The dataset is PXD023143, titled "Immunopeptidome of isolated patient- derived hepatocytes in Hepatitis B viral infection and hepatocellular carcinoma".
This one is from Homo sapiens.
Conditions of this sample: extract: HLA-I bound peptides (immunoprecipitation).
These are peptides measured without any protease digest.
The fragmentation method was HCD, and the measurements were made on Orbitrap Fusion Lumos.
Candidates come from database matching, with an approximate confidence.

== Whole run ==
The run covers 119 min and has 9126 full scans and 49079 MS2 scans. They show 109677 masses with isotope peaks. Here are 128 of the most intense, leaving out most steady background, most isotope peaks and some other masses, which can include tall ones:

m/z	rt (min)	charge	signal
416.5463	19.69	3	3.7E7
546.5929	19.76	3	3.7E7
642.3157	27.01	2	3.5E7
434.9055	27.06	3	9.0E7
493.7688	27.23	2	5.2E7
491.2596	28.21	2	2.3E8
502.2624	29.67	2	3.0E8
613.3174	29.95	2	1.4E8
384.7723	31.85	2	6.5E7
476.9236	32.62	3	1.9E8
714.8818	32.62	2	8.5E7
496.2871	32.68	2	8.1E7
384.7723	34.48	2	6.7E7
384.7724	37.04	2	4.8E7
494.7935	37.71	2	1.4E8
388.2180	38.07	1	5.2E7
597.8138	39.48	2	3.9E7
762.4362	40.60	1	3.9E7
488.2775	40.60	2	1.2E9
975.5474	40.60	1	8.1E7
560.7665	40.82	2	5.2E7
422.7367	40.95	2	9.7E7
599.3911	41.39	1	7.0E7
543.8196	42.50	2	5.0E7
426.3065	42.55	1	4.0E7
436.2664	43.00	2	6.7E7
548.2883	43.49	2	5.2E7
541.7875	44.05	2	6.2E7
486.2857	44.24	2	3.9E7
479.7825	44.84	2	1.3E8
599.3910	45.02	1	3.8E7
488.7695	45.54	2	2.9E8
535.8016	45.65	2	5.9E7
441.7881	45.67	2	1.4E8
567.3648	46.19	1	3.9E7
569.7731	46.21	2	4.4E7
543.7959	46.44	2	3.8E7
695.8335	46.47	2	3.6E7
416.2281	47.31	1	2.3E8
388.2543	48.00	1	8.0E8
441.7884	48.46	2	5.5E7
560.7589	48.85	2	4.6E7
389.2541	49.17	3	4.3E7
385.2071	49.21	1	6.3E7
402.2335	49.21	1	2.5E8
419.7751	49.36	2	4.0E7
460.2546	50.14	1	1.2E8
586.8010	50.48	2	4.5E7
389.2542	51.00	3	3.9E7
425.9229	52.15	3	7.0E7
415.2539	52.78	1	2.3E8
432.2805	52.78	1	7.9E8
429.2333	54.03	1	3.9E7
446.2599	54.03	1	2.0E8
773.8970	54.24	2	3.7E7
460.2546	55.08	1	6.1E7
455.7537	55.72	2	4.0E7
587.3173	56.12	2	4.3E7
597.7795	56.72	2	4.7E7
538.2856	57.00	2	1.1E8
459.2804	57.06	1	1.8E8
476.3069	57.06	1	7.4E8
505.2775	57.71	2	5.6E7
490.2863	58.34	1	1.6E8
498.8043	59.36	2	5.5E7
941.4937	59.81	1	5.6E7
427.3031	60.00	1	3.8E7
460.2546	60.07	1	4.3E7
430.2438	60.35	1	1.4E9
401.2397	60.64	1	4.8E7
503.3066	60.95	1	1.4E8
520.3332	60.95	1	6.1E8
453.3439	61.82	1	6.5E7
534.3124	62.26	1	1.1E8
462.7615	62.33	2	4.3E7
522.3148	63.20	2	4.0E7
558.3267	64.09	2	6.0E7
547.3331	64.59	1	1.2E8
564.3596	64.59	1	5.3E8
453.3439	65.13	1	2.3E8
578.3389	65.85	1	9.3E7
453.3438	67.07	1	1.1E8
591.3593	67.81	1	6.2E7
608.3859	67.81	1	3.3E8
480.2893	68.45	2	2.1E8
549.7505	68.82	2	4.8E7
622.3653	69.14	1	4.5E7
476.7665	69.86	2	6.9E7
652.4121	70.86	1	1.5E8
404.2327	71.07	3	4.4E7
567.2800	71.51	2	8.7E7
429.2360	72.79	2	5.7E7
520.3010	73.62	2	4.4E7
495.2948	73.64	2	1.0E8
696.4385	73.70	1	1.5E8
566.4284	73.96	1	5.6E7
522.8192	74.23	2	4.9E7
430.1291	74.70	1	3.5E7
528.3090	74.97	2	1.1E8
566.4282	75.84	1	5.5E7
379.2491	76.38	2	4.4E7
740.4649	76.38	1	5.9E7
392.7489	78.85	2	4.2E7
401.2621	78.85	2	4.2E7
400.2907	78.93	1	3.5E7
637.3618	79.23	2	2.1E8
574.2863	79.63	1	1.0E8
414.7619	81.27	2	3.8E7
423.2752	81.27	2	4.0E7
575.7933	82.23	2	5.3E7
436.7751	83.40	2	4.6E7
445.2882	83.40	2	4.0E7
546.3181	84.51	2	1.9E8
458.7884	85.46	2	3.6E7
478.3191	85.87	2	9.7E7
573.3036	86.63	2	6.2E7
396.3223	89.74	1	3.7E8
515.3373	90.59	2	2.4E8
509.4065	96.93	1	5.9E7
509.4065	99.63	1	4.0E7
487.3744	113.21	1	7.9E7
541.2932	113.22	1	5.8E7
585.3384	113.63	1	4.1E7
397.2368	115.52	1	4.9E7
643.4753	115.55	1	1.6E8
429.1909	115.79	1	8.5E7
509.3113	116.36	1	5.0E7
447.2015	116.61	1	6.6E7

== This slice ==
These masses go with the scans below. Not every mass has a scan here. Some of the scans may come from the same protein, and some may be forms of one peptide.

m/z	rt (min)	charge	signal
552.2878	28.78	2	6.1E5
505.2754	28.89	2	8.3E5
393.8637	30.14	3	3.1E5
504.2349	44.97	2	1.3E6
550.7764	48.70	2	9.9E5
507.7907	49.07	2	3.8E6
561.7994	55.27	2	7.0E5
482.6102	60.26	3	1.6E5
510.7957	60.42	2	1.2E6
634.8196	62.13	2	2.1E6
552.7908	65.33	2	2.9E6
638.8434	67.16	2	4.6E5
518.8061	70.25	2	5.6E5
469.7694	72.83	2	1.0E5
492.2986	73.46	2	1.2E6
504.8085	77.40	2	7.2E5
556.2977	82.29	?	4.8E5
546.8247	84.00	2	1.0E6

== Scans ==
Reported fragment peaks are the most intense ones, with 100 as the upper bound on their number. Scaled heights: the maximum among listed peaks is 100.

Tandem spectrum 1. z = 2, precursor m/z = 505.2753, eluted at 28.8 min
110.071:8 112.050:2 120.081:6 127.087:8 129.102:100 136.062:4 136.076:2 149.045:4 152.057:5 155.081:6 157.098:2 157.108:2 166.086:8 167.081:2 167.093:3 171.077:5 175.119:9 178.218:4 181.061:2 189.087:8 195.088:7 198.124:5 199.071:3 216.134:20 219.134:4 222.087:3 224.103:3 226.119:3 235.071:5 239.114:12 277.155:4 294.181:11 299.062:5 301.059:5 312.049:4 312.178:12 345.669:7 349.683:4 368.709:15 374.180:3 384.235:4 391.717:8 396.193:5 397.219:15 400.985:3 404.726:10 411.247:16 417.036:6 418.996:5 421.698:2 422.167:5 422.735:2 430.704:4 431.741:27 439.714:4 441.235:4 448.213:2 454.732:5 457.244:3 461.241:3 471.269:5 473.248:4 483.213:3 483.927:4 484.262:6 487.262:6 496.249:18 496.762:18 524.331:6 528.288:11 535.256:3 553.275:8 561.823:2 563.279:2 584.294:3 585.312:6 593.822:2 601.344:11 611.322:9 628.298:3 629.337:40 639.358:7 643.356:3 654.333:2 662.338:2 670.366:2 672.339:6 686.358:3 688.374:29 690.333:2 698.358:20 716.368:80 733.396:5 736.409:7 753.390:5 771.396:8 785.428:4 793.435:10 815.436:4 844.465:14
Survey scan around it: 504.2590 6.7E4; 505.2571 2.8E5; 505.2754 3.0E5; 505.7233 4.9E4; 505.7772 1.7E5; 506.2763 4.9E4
Best hit: RNISGTSKF [confident]
Source protein: 5-aminolevulinate synthase, non-specific, mitochondrial (ALAS1, P13196) (or a close relative)
Peak labels: [(120.081, "immonium F"), (166.086, "y1"), (277.155, "y2-NH3"), (294.181, "y2"), (349.683, "b7-H2O²⁺"), (384.235, "b3"), (422.735, "b8²⁺"), (471.269, "b4"), (496.762, "parent-NH3²⁺"), (528.288, "b5"), (601.344, "a6"), (611.322, "b6-H2O"), (629.337, "b6"), (688.374, "a7"), (698.358, "b7-H2O"), (716.368, "b7"), (844.465, "b8")]

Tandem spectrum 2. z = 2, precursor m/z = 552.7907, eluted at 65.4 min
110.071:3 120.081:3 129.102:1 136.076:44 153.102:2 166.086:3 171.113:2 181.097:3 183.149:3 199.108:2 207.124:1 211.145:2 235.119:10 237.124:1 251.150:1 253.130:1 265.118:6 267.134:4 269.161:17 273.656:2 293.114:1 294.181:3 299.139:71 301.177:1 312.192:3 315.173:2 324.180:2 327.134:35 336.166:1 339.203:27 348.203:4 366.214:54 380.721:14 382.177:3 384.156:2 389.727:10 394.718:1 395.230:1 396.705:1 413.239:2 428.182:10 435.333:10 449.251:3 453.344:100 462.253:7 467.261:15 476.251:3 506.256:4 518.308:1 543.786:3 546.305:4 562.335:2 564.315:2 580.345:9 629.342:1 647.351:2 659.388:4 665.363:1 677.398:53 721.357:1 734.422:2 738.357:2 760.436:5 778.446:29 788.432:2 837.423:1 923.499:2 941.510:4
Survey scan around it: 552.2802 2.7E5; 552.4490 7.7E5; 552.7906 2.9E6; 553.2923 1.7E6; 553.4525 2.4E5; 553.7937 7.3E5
Best hit: YYTPITPHL [confident]
Source protein: Polypyrimidine tract-binding protein 3 (PTBP3, O95758)
Peak labels: [(110.071, "immonium H"), (136.076, "immonium Y"), (171.113, "TP-CO internal"), (181.097, "TP-H2O internal"), (183.149, "PI-CO internal"), (199.108, "TP internal"), (207.124, "PH-CO internal"), (211.145, "PI internal"), (235.119, "PH internal"), (237.124, "YT-CO internal"), (251.150, "y2-H2O"), (265.118, "YT internal"), (269.161, "y2"), (294.181, "TPI-H2O internal"), (299.139, "a2"), (312.192, "TPI internal"), (327.134, "b2"), (336.166, "TPH internal"), (339.203, "y6²⁺"), (348.203, "y3-H2O"), (366.214, "y3"), (380.721, "y7-H2O²⁺"), (389.727, "y7²⁺"), (413.239, "TPIT internal"), (428.182, "b3"), (449.251, "y4-H2O"), (462.253, "y8-H2O²⁺"), (467.261, "y4"), (543.786, "parent-H2O²⁺"), (546.305, "PITPH internal"), (562.335, "y5-H2O"), (580.345, "y5"), (659.388, "y6-H2O"), (677.398, "y6"), (721.357, "b6-H2O"), (760.436, "y7-H2O"), (778.446, "y7"), (923.499, "y8-H2O"), (941.510, "y8")]

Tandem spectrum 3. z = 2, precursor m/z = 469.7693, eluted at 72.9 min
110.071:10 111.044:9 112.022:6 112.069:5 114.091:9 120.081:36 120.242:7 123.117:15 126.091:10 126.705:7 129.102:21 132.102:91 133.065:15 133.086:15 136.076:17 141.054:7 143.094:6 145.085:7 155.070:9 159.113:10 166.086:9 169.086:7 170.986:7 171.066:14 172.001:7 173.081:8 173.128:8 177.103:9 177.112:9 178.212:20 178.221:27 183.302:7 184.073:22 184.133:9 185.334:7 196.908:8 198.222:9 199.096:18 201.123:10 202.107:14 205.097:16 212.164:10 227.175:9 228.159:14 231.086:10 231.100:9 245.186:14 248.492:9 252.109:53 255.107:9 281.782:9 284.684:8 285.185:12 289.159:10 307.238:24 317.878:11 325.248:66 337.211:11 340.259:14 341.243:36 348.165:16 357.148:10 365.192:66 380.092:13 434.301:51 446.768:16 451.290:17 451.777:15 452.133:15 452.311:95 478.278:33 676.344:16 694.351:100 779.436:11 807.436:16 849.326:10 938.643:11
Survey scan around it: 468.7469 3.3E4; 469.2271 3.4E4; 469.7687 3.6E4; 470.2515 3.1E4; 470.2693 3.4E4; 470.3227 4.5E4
Best hit: NHLLTDIL [likely]
Source protein: HAUS augmin-like complex subunit 3 (HAUS3, Q68CZ6), if the peptide is right
Peak labels: [(110.071, "immonium H"), (114.091, "y1-H2O"), (132.102, "y1"), (227.175, "y2-H2O"), (245.186, "y2"), (252.109, "b2"), (348.165, "b3-NH3"), (365.192, "b3"), (478.278, "b4"), (676.344, "b6-H2O"), (694.351, "b6"), (779.436, "a7"), (807.436, "b7")]

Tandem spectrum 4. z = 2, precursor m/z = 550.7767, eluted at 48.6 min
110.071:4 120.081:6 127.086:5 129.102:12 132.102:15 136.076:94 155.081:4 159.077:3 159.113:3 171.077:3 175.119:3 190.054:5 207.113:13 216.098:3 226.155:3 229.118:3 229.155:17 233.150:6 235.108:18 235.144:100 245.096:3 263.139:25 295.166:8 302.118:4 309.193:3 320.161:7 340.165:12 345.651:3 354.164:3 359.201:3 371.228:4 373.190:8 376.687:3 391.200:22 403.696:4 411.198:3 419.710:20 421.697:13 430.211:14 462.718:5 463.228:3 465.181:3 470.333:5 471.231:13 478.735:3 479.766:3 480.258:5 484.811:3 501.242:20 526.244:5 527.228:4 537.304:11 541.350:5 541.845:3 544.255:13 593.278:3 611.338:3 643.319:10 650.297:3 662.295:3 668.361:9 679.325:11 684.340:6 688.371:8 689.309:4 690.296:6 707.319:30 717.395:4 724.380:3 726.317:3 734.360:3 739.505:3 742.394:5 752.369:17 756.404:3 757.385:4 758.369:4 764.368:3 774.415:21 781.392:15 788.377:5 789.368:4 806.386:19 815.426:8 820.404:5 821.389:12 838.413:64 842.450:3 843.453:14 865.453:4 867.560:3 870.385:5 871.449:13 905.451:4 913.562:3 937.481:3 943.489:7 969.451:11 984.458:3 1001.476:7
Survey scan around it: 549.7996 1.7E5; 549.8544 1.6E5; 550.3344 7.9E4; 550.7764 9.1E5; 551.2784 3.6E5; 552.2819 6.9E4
Best hit: VYGPM[Oxidation]KNYL [confident]
Source protein: Aminopeptidase N (ANPEP, P15144)
Peak labels: [(127.086, "GP-CO internal"), (132.102, "y1"), (136.076, "immonium Y"), (155.081, "GP internal"), (235.144, "a2"), (245.096, "PM[Oxidation] internal"), (263.139, "b2"), (295.166, "y2"), (302.118, "GPM[Oxidation] internal"), (320.161, "b3"), (359.201, "y6-CH4SO²⁺"), (373.190, "PM[Oxidation]K internal"), (391.200, "y6²⁺"), (403.696, "b7²⁺"), (411.198, "y7-NH3²⁺"), (419.710, "y7²⁺"), (430.211, "GPM[Oxidation]K internal"), (465.181, "YGPM[Oxidation] internal"), (501.242, "y8²⁺"), (537.304, "y4"), (650.297, "PM[Oxidation]KNY internal"), (684.340, "y5"), (717.395, "y6-CH4SO"), (742.394, "b7-CH4SO"), (764.368, "y6-NH3"), (774.415, "y7-CH4SO"), (781.392, "y6"), (788.377, "b7-H2O"), (789.368, "b7-NH3"), (806.386, "b7"), (821.389, "y7-NH3"), (838.413, "y7"), (905.451, "b8-CH4SO"), (937.481, "y8-CH4SO"), (969.451, "b8"), (984.458, "y8-NH3"), (1001.476, "y8")]

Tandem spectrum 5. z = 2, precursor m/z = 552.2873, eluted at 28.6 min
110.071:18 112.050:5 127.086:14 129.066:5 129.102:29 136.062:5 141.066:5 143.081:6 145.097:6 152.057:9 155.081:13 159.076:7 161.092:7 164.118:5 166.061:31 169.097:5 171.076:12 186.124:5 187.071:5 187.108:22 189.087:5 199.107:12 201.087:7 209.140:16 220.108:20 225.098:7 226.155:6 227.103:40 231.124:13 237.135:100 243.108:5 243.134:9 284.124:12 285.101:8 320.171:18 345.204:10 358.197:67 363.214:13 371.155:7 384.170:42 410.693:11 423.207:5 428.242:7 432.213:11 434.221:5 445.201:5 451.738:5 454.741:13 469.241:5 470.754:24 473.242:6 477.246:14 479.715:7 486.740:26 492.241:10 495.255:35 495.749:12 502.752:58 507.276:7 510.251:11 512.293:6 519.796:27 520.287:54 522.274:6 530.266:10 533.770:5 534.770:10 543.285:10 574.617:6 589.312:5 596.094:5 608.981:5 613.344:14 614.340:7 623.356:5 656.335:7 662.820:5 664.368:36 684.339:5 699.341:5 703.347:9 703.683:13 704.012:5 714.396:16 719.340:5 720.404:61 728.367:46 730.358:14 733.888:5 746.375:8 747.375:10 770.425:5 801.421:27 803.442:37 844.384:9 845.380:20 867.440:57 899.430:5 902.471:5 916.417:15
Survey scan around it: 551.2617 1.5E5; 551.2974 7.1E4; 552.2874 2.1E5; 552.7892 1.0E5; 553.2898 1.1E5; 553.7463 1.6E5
Best hit: VHM[Oxidation]PKHPEL [confident]
Source protein: Putative ribosomal protein eS10-like (RPS10P5, Q9NQ39) (or a close relative)
Peak labels: [(110.071, "immonium H"), (209.140, "a2"), (237.135, "b2"), (243.134, "y2-H2O"), (320.171, "b3-CH4SO"), (358.197, "y3"), (363.214, "PKH internal"), (384.170, "b3"), (434.221, "y7²⁺"), (470.754, "y8-CH4SO²⁺"), (477.246, "y4-H2O"), (486.740, "b8²⁺"), (495.255, "y4"), (502.752, "y8²⁺"), (510.251, "HM[Oxidation]PK internal"), (520.287, "parent-CH4SO²⁺"), (543.285, "parent-H2O²⁺"), (589.312, "PKHPE internal"), (623.356, "y5"), (720.404, "y6"), (728.367, "b6-H2O"), (746.375, "b6"), (803.442, "y7-CH4SO"), (867.440, "y7")]

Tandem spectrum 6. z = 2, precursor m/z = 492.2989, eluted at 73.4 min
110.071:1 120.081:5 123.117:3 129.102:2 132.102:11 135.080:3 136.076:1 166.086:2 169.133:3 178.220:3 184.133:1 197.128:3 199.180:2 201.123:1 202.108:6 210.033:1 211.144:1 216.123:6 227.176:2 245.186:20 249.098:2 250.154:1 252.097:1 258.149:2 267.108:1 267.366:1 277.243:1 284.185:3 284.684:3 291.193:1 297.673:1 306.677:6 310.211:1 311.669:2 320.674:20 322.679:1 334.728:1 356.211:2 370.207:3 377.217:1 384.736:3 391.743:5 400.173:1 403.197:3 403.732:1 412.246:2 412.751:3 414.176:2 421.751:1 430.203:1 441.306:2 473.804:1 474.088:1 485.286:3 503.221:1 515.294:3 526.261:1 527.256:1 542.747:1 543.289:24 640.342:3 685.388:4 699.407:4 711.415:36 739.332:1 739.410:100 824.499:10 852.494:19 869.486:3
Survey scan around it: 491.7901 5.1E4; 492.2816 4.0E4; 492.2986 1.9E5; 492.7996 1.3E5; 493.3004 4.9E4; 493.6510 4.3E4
Best hit: ARDSLPVLL [possible] or GLSREPVLL [unlikely]
Another sequence also explains some of the peaks.
Peak labels (best match): [(132.102, "y1"), (169.133, "PV-CO internal"), (197.128, "PV internal"), (201.123, "SL internal"), (211.144, "LP internal"), (227.176, "y2-H2O"), (245.186, "y2"), (310.211, "LPV internal"), (311.669, "b6-H2O²⁺"), (320.674, "b6²⁺"), (370.207, "b7²⁺"), (430.203, "b4"), (441.306, "y4"), (515.294, "a5"), (526.261, "b5-NH3"), (543.289, "b5"), (640.342, "b6"), (711.415, "a7"), (739.410, "b7"), (824.499, "a8"), (852.494, "b8")]

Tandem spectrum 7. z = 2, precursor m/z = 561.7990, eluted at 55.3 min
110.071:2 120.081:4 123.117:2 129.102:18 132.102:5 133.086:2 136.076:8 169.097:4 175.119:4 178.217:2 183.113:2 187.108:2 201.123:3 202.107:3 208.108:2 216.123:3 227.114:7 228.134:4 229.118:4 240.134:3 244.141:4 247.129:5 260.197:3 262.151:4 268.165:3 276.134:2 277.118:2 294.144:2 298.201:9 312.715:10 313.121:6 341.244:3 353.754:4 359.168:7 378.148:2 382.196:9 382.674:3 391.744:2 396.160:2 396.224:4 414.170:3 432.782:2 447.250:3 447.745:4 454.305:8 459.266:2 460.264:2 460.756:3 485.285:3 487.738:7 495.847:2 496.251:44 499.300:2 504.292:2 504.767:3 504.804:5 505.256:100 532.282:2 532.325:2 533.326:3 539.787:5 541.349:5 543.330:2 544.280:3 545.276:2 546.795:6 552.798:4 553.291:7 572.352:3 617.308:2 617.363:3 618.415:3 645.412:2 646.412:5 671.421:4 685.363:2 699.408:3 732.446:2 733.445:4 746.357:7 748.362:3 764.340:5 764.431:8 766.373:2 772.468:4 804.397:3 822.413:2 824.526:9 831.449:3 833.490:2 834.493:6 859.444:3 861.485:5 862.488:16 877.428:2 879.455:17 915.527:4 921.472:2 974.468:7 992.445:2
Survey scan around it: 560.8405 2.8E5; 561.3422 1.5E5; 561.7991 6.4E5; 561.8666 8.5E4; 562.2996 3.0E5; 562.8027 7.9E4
Best hit: SRDFTRLDL [confident]
Source protein: Polypyrimidine tract-binding protein 3 (PTBP3, O95758)
Peak labels: [(120.081, "immonium F"), (132.102, "y1"), (227.114, "b2-NH3"), (229.118, "y2-H2O"), (244.141, "b2"), (247.129, "y2"), (359.168, "b3"), (382.196, "b6²⁺"), (487.738, "b8-NH3²⁺"), (496.251, "b8²⁺"), (552.798, "parent-H2O²⁺"), (553.291, "parent-NH3²⁺"), (617.363, "y5"), (746.357, "b6-NH3"), (764.431, "y6"), (859.444, "b7-NH3"), (879.455, "y7"), (974.468, "b8-NH3")]
Apparently also in the isolation window: RYLVISEKL (2+), giving y2 260.197, b4 532.325, b5 645.412, b6 732.446, b7 861.485

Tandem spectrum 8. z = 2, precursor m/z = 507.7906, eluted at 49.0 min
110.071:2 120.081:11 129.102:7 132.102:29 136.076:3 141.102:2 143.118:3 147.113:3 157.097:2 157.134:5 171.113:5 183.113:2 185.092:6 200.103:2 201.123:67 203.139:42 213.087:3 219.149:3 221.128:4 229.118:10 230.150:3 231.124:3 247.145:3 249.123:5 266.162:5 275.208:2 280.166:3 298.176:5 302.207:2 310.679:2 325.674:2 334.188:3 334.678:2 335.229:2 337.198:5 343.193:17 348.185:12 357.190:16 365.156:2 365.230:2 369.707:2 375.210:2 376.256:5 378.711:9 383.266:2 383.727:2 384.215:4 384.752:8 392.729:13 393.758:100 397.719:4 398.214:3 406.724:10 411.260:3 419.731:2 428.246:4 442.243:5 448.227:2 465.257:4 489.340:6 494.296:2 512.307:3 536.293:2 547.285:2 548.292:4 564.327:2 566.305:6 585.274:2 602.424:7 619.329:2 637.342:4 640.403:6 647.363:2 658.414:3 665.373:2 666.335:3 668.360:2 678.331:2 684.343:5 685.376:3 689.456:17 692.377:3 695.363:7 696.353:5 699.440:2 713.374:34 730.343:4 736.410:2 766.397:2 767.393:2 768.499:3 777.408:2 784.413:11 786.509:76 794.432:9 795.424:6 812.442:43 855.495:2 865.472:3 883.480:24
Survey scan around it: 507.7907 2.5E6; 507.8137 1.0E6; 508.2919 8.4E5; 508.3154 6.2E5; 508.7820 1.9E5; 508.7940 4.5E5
Best hit: KHAQTFVAL [confident]
Source protein: G1/S-specific cyclin-D1 (CCND1, P24385)
Peak labels: [(110.071, "immonium H"), (120.081, "immonium F"), (132.102, "y1"), (203.139, "y2"), (266.162, "b2"), (302.207, "y3"), (337.198, "b3"), (348.185, "b6-H2O²⁺"), (357.190, "b6²⁺"), (397.719, "b7-H2O²⁺"), (398.214, "b7-NH3²⁺"), (406.724, "b7²⁺"), (442.243, "b8²⁺"), (448.227, "b4-NH3"), (465.257, "b4"), (548.292, "b5-H2O"), (566.305, "b5"), (685.376, "a6"), (695.363, "b6-H2O"), (696.353, "b6-NH3"), (713.374, "b6"), (794.432, "b7-H2O"), (812.442, "b7"), (865.472, "b8-H2O"), (883.480, "b8")]

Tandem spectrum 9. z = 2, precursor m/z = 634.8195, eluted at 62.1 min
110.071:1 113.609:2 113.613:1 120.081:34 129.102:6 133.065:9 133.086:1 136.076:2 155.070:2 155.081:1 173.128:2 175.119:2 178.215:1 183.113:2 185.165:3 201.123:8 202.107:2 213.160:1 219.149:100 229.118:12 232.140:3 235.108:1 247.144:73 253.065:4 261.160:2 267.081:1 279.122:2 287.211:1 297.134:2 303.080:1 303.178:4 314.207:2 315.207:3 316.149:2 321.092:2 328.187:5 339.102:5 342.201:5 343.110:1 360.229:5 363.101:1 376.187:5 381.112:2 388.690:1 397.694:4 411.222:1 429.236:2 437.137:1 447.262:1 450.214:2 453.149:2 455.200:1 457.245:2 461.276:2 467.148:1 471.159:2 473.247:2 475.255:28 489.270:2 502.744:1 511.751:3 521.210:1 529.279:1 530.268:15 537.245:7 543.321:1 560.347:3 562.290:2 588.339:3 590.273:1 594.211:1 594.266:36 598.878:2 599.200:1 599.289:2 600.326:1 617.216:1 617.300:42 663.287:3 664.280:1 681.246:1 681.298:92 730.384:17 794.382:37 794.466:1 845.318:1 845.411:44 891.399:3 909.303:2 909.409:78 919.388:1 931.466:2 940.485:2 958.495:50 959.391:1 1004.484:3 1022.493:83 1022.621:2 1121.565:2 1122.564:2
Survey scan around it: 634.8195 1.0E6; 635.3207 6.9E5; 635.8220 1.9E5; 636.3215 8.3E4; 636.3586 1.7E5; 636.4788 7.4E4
Best hit: FVIDISGSM[Oxidation]AGR [confident]
Source protein: Inter-alpha-trypsin inhibitor heavy chain H3 (ITIH3, Q06033)
Peak labels: [(120.081, "immonium F"), (173.128, "IS-CO internal"), (175.119, "y1"), (183.113, "IS-H2O internal"), (185.165, "VI-CO internal"), (201.123, "IS internal"), (213.160, "VI internal"), (219.149, "a2"), (229.118, "ID internal"), (232.140, "y2"), (247.144, "b2"), (303.178, "y3"), (316.149, "DIS internal"), (328.187, "VID internal"), (342.201, "IDI internal"), (360.229, "b3"), (388.690, "y8-H2O²⁺"), (397.694, "y8²⁺"), (429.236, "IDIS internal"), (447.262, "a4"), (450.214, "y4"), (457.245, "b4-H2O"), (473.247, "y5-CH4SO"), (475.255, "b4"), (502.744, "y10-H2O²⁺"), (511.751, "y10²⁺"), (530.268, "y6-CH4SO"), (537.245, "y5"), (560.347, "a5"), (588.339, "b5"), (594.266, "y6"), (617.300, "y7-CH4SO"), (663.287, "y7-H2O"), (681.298, "y7"), (730.384, "y8-CH4SO"), (794.382, "y8"), (845.411, "y9-CH4SO"), (891.399, "y9-H2O"), (909.409, "y9"), (958.495, "y10-CH4SO"), (1004.484, "y10-H2O"), (1022.493, "y10"), (1121.565, "y11"), (1122.564, "y11+i")]

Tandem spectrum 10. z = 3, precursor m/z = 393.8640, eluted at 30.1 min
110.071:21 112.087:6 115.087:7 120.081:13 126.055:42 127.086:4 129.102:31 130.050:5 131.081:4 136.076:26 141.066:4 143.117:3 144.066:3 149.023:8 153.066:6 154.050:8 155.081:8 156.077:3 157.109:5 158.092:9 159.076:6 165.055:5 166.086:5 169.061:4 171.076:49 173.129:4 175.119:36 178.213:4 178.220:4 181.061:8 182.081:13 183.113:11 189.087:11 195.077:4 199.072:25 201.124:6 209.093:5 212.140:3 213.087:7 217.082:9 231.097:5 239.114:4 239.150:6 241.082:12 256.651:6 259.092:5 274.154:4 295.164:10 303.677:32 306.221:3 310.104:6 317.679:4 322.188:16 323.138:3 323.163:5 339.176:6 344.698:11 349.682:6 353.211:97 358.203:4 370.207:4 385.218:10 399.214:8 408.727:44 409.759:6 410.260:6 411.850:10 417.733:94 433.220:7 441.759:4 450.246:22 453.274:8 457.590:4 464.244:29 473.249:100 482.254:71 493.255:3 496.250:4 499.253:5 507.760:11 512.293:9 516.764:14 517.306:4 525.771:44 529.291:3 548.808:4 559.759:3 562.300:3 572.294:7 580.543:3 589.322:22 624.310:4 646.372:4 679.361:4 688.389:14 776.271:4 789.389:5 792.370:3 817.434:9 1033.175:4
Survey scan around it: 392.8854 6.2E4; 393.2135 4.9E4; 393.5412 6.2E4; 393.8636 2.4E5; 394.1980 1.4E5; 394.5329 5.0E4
Best hit: ESEEVRQFR [confident]
Source protein: Calpain small subunit 1 (CAPNS1, P04632)
Peak labels: [(112.087, "immonium R-NH3"), (120.081, "immonium F"), (157.109, "y1-H2O"), (158.092, "y1-NH3"), (175.119, "y1"), (189.087, "a2"), (199.072, "b2-H2O"), (217.082, "b2"), (231.097, "EE-CO internal"), (241.082, "EE-H2O internal"), (259.092, "EE internal"), (295.164, "y4-NH3²⁺"), (303.677, "y4²⁺"), (322.188, "y2"), (344.698, "y5-NH3²⁺"), (353.211, "y5²⁺"), (385.218, "EVR internal"), (408.727, "y6-H2O²⁺"), (417.733, "y6²⁺"), (433.220, "y3-NH3"), (450.246, "y3"), (473.249, "y7-H2O²⁺"), (482.254, "y7²⁺"), (516.764, "y8-H2O²⁺"), (525.771, "y8²⁺"), (589.322, "y4-NH3"), (688.389, "y5-NH3"), (817.434, "y6-NH3")]

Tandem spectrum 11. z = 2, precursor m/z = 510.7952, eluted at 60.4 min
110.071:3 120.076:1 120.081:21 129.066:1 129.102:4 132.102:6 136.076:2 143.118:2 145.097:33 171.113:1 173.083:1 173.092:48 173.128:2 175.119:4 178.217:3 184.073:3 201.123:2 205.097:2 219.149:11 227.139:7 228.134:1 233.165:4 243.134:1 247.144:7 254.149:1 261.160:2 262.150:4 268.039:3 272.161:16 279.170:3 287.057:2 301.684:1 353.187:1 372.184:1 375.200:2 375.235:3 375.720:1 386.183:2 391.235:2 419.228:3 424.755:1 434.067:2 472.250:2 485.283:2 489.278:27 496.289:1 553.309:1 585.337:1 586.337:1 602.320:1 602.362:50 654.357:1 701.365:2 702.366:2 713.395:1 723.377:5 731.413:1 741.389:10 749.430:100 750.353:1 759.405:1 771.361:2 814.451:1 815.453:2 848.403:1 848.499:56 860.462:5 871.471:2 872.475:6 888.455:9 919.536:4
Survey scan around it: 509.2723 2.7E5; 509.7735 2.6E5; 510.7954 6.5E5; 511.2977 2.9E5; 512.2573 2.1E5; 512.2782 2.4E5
Best hit: TAVFINISR [confident]
Source protein: Glyoxylate reductase/hydroxypyruvate reductase (GRHPR, Q9UBQ7)
Peak labels: [(120.081, "immonium F"), (143.118, "AV-CO internal"), (145.097, "a2"), (171.113, "AV internal"), (173.092, "b2"), (173.128, "IS-CO internal"), (175.119, "y1"), (201.123, "IS internal"), (219.149, "VF-CO internal"), (228.134, "IN internal"), (233.165, "FI-CO internal"), (247.144, "VF internal"), (254.149, "b3-H2O"), (261.160, "FI internal"), (262.150, "y2"), (272.161, "b3"), (301.684, "y5²⁺"), (375.200, "FIN internal"), (375.235, "y3"), (391.235, "a4"), (419.228, "b4"), (424.755, "y7²⁺"), (472.250, "y4-NH3"), (489.278, "y4"), (585.337, "y5-NH3"), (602.362, "y5"), (731.413, "y6-H2O"), (749.430, "y6"), (848.499, "y7"), (919.536, "y8")]

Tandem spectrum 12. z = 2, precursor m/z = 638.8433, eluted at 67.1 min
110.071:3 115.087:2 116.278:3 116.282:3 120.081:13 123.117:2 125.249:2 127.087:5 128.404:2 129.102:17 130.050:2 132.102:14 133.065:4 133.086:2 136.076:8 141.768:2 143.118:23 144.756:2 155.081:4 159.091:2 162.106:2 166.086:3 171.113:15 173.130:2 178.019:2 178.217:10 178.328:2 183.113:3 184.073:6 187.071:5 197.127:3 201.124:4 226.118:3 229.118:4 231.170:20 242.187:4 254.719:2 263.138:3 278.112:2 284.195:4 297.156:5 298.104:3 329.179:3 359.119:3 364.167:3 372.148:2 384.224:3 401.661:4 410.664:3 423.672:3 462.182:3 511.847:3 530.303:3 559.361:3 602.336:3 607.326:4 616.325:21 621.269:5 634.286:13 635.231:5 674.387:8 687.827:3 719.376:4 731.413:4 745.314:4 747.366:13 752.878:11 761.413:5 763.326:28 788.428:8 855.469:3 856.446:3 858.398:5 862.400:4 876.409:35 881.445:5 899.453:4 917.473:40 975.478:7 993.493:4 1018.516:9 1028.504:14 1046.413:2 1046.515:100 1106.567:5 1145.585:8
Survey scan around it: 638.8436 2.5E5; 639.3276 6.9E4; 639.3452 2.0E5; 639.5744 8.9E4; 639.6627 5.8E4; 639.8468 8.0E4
Best hit: AVIKFDGGEEVL [confident]
Source protein: 2,4-dienoyl-CoA reductase [(3E)-enoyl-CoA-producing], mitochondrial (DECR1, Q16698)
Peak labels: [(120.081, "immonium F"), (132.102, "y1"), (143.118, "a2"), (171.113, "b2"), (187.071, "GE internal"), (201.124, "EV-CO internal"), (229.118, "EV internal"), (231.170, "y2"), (242.187, "IK internal"), (284.195, "b3"), (359.119, "DGGE internal"), (559.361, "b5"), (674.387, "b6"), (731.413, "b7"), (788.428, "b8"), (917.473, "b9"), (975.478, "y9-H2O"), (993.493, "y9"), (1018.516, "a10"), (1028.504, "b10-H2O"), (1046.515, "b10"), (1106.567, "y10"), (1145.585, "b11")]

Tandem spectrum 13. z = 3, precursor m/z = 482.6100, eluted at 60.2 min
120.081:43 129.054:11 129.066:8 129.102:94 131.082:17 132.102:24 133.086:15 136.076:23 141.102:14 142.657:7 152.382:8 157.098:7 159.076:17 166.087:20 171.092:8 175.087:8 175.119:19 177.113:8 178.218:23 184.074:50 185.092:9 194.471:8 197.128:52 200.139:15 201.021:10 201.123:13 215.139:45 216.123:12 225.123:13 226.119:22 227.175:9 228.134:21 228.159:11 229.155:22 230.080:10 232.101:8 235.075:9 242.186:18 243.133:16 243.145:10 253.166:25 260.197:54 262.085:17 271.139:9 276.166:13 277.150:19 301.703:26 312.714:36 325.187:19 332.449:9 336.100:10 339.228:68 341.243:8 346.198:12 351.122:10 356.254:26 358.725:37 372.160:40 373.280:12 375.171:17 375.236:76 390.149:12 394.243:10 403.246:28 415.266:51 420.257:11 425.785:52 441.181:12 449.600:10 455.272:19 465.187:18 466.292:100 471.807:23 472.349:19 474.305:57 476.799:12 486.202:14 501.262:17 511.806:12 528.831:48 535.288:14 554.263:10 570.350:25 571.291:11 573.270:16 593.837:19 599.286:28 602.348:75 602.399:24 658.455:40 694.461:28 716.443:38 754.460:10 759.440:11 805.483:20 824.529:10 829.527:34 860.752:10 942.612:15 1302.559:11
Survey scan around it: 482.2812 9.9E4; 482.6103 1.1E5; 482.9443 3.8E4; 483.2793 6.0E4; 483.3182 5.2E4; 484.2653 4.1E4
Best hit: ELM[Oxidation]NILNKVVTR [confident]
Source protein: Calpain small subunit 1 (CAPNS1, P04632)
Peak labels: [(175.119, "y1"), (215.139, "a2"), (225.123, "b2-H2O"), (243.133, "b2"), (276.166, "y2"), (301.703, "y5²⁺"), (358.725, "y6²⁺"), (372.160, "b3-H2O"), (375.171, "LM[Oxidation]N internal"), (375.236, "y3"), (415.266, "y7²⁺"), (471.807, "y8²⁺"), (474.305, "y4"), (486.202, "b4-H2O"), (528.831, "y9²⁺"), (570.350, "y10-CH4SO²⁺"), (593.837, "y10-NH3²⁺"), (599.286, "b5-H2O"), (602.348, "y10²⁺"), (602.399, "y5"), (716.443, "y6"), (829.527, "y7"), (942.612, "y8")]

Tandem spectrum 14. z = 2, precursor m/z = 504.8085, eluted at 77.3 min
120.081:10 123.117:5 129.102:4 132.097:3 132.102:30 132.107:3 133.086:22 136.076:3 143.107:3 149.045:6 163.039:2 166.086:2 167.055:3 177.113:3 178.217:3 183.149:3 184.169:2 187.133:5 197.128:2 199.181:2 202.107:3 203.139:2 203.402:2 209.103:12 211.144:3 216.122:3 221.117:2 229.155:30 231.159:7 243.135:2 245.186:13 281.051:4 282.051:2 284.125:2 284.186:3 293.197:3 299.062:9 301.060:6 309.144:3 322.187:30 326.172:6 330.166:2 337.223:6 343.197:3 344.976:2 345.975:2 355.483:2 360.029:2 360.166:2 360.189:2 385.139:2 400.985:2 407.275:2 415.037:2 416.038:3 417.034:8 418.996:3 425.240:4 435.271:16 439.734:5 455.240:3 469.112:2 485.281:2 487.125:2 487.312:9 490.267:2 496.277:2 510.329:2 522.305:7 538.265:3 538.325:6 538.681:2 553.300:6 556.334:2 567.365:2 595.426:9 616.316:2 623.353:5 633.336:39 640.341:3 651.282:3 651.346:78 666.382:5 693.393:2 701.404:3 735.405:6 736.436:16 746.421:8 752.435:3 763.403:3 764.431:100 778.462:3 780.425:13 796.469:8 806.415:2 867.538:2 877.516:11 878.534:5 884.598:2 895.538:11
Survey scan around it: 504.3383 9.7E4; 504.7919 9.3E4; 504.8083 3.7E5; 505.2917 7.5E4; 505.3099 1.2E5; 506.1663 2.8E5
Best hit: AHIISELIL [confident]
Source protein: Far upstream element-binding protein 3 (FUBP3, Q96I24)
Peak labels: [(132.102, "y1"), (209.103, "b2"), (243.135, "EL internal"), (245.186, "y2"), (322.187, "b3"), (330.166, "ISE internal"), (407.275, "a4"), (435.271, "b4"), (487.312, "y4"), (522.305, "b5"), (556.334, "y5-H2O"), (623.353, "a6"), (633.336, "b6-H2O"), (651.346, "b6"), (736.436, "a7"), (746.421, "b7-H2O"), (764.431, "b7"), (877.516, "b8")]

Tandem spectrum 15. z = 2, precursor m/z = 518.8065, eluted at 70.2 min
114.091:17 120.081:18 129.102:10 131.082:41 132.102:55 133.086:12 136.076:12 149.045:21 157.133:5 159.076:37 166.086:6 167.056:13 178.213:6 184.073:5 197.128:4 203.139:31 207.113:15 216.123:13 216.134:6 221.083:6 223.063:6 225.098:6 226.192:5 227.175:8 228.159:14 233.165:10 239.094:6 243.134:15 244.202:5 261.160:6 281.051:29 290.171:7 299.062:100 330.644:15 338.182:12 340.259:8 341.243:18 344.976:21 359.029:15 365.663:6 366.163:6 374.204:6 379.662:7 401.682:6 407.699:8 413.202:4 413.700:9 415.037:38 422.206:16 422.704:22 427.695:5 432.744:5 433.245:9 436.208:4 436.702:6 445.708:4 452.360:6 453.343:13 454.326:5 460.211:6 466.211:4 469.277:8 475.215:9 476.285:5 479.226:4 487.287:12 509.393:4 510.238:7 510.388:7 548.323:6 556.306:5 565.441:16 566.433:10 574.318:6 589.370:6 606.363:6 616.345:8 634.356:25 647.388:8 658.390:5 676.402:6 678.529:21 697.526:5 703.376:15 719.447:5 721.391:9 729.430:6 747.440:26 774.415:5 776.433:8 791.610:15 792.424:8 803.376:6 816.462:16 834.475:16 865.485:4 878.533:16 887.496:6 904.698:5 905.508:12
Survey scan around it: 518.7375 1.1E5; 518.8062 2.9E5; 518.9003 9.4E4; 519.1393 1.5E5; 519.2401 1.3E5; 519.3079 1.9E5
Best hit: SASKIFISAL [confident]
Source protein: Protein YIPF5 (YIPF5, Q969M3)
Peak labels: [(114.091, "y1-H2O"), (120.081, "immonium F"), (131.082, "a2"), (132.102, "y1"), (159.076, "b2"), (203.139, "y2"), (290.171, "y3"), (374.204, "b4"), (469.277, "b5-H2O"), (476.285, "SKIF internal"), (487.287, "b5"), (606.363, "a6"), (616.345, "b6-H2O"), (634.356, "b6"), (719.447, "a7"), (729.430, "b7-H2O"), (747.440, "b7"), (816.462, "b8-H2O"), (834.475, "b8"), (878.533, "y8"), (887.496, "b9-H2O"), (905.508, "b9")]

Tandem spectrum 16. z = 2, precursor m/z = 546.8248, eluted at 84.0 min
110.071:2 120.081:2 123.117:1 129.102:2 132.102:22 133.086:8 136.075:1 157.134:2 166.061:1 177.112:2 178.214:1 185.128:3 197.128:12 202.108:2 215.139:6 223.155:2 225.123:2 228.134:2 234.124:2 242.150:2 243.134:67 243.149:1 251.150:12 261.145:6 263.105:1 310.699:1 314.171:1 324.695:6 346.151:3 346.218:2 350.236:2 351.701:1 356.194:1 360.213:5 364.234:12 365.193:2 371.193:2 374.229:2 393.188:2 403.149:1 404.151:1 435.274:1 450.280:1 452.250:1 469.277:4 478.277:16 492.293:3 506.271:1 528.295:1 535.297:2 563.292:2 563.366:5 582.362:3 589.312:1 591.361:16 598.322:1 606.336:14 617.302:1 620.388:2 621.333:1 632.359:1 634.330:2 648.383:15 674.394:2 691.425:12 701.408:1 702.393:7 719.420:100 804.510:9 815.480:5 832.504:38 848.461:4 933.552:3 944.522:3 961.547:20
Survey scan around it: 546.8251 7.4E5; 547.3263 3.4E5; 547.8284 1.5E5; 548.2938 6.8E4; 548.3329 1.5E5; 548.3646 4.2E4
Best hit: IHINIGALEL [confident]
Source protein: Probable ATP-dependent RNA helicase DDX5 (DDX5, P17844)
Peak labels: [(110.071, "immonium H"), (132.102, "y1"), (157.134, "AL-CO internal"), (185.128, "AL internal"), (223.155, "a2"), (228.134, "IN internal"), (242.150, "IGA internal"), (243.134, "y2-H2O"), (251.150, "b2"), (261.145, "y2"), (314.171, "ALE internal"), (324.695, "b6²⁺"), (351.701, "b7-NH3²⁺"), (356.194, "NIGA internal"), (360.213, "b7²⁺"), (364.234, "b3"), (365.193, "HIN internal"), (371.193, "GALE internal"), (374.229, "y3"), (450.280, "a4"), (478.277, "b4"), (563.366, "a5"), (591.361, "b5"), (620.388, "a6"), (648.383, "b6"), (691.425, "a7"), (701.408, "b7-H2O"), (702.393, "b7-NH3"), (719.420, "b7"), (804.510, "a8"), (815.480, "b8-NH3"), (832.504, "b8"), (933.552, "a9"), (944.522, "b9-NH3"), (961.547, "b9")]

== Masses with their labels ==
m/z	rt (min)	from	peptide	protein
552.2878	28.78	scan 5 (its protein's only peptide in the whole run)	VHM[Oxidation]PKHPEL	RPS10P5 (or a close relative) (rests on one peptide)
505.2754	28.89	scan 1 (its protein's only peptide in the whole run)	RNISGTSKF	ALAS1 (or a close relative) (rests on one peptide)
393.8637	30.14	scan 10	ESEEVRQFR	CAPNS1
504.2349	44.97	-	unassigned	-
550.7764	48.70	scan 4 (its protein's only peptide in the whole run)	VYGPM[Oxidation]KNYL	ANPEP (rests on one peptide)
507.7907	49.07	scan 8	KHAQTFVAL	CCND1
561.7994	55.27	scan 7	SRDFTRLDL	PTBP3
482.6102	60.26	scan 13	ELM[Oxidation]NILNKVVTR	CAPNS1
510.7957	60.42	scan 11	TAVFINISR	GRHPR
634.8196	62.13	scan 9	FVIDISGSM[Oxidation]AGR	ITIH3
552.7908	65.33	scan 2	YYTPITPHL	PTBP3
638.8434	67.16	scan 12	AVIKFDGGEEVL	DECR1
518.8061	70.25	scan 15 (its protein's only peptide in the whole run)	SASKIFISAL	YIPF5 (rests on one peptide)
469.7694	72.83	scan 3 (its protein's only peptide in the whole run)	NHLLTDIL (uncertain)	HAUS3, if the peptide is right (rests on one peptide)
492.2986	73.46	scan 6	ARDSLPVLL (uncertain)	-
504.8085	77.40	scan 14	AHIISELIL	FUBP3
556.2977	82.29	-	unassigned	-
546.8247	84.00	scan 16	IHINIGALEL	DDX5

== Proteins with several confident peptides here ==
- Scans 2 and 7: 2 peptides of Polypyrimidine tract-binding protein 3 (PTBP3, O95758). These scans cover residues 113-121 and 270-278 of its 552 residues.
- Scans 10 and 13: 2 peptides of Calpain small subunit 1 (CAPNS1, P04632). These scans cover residues 94-102 and 119-130 of its 268 residues.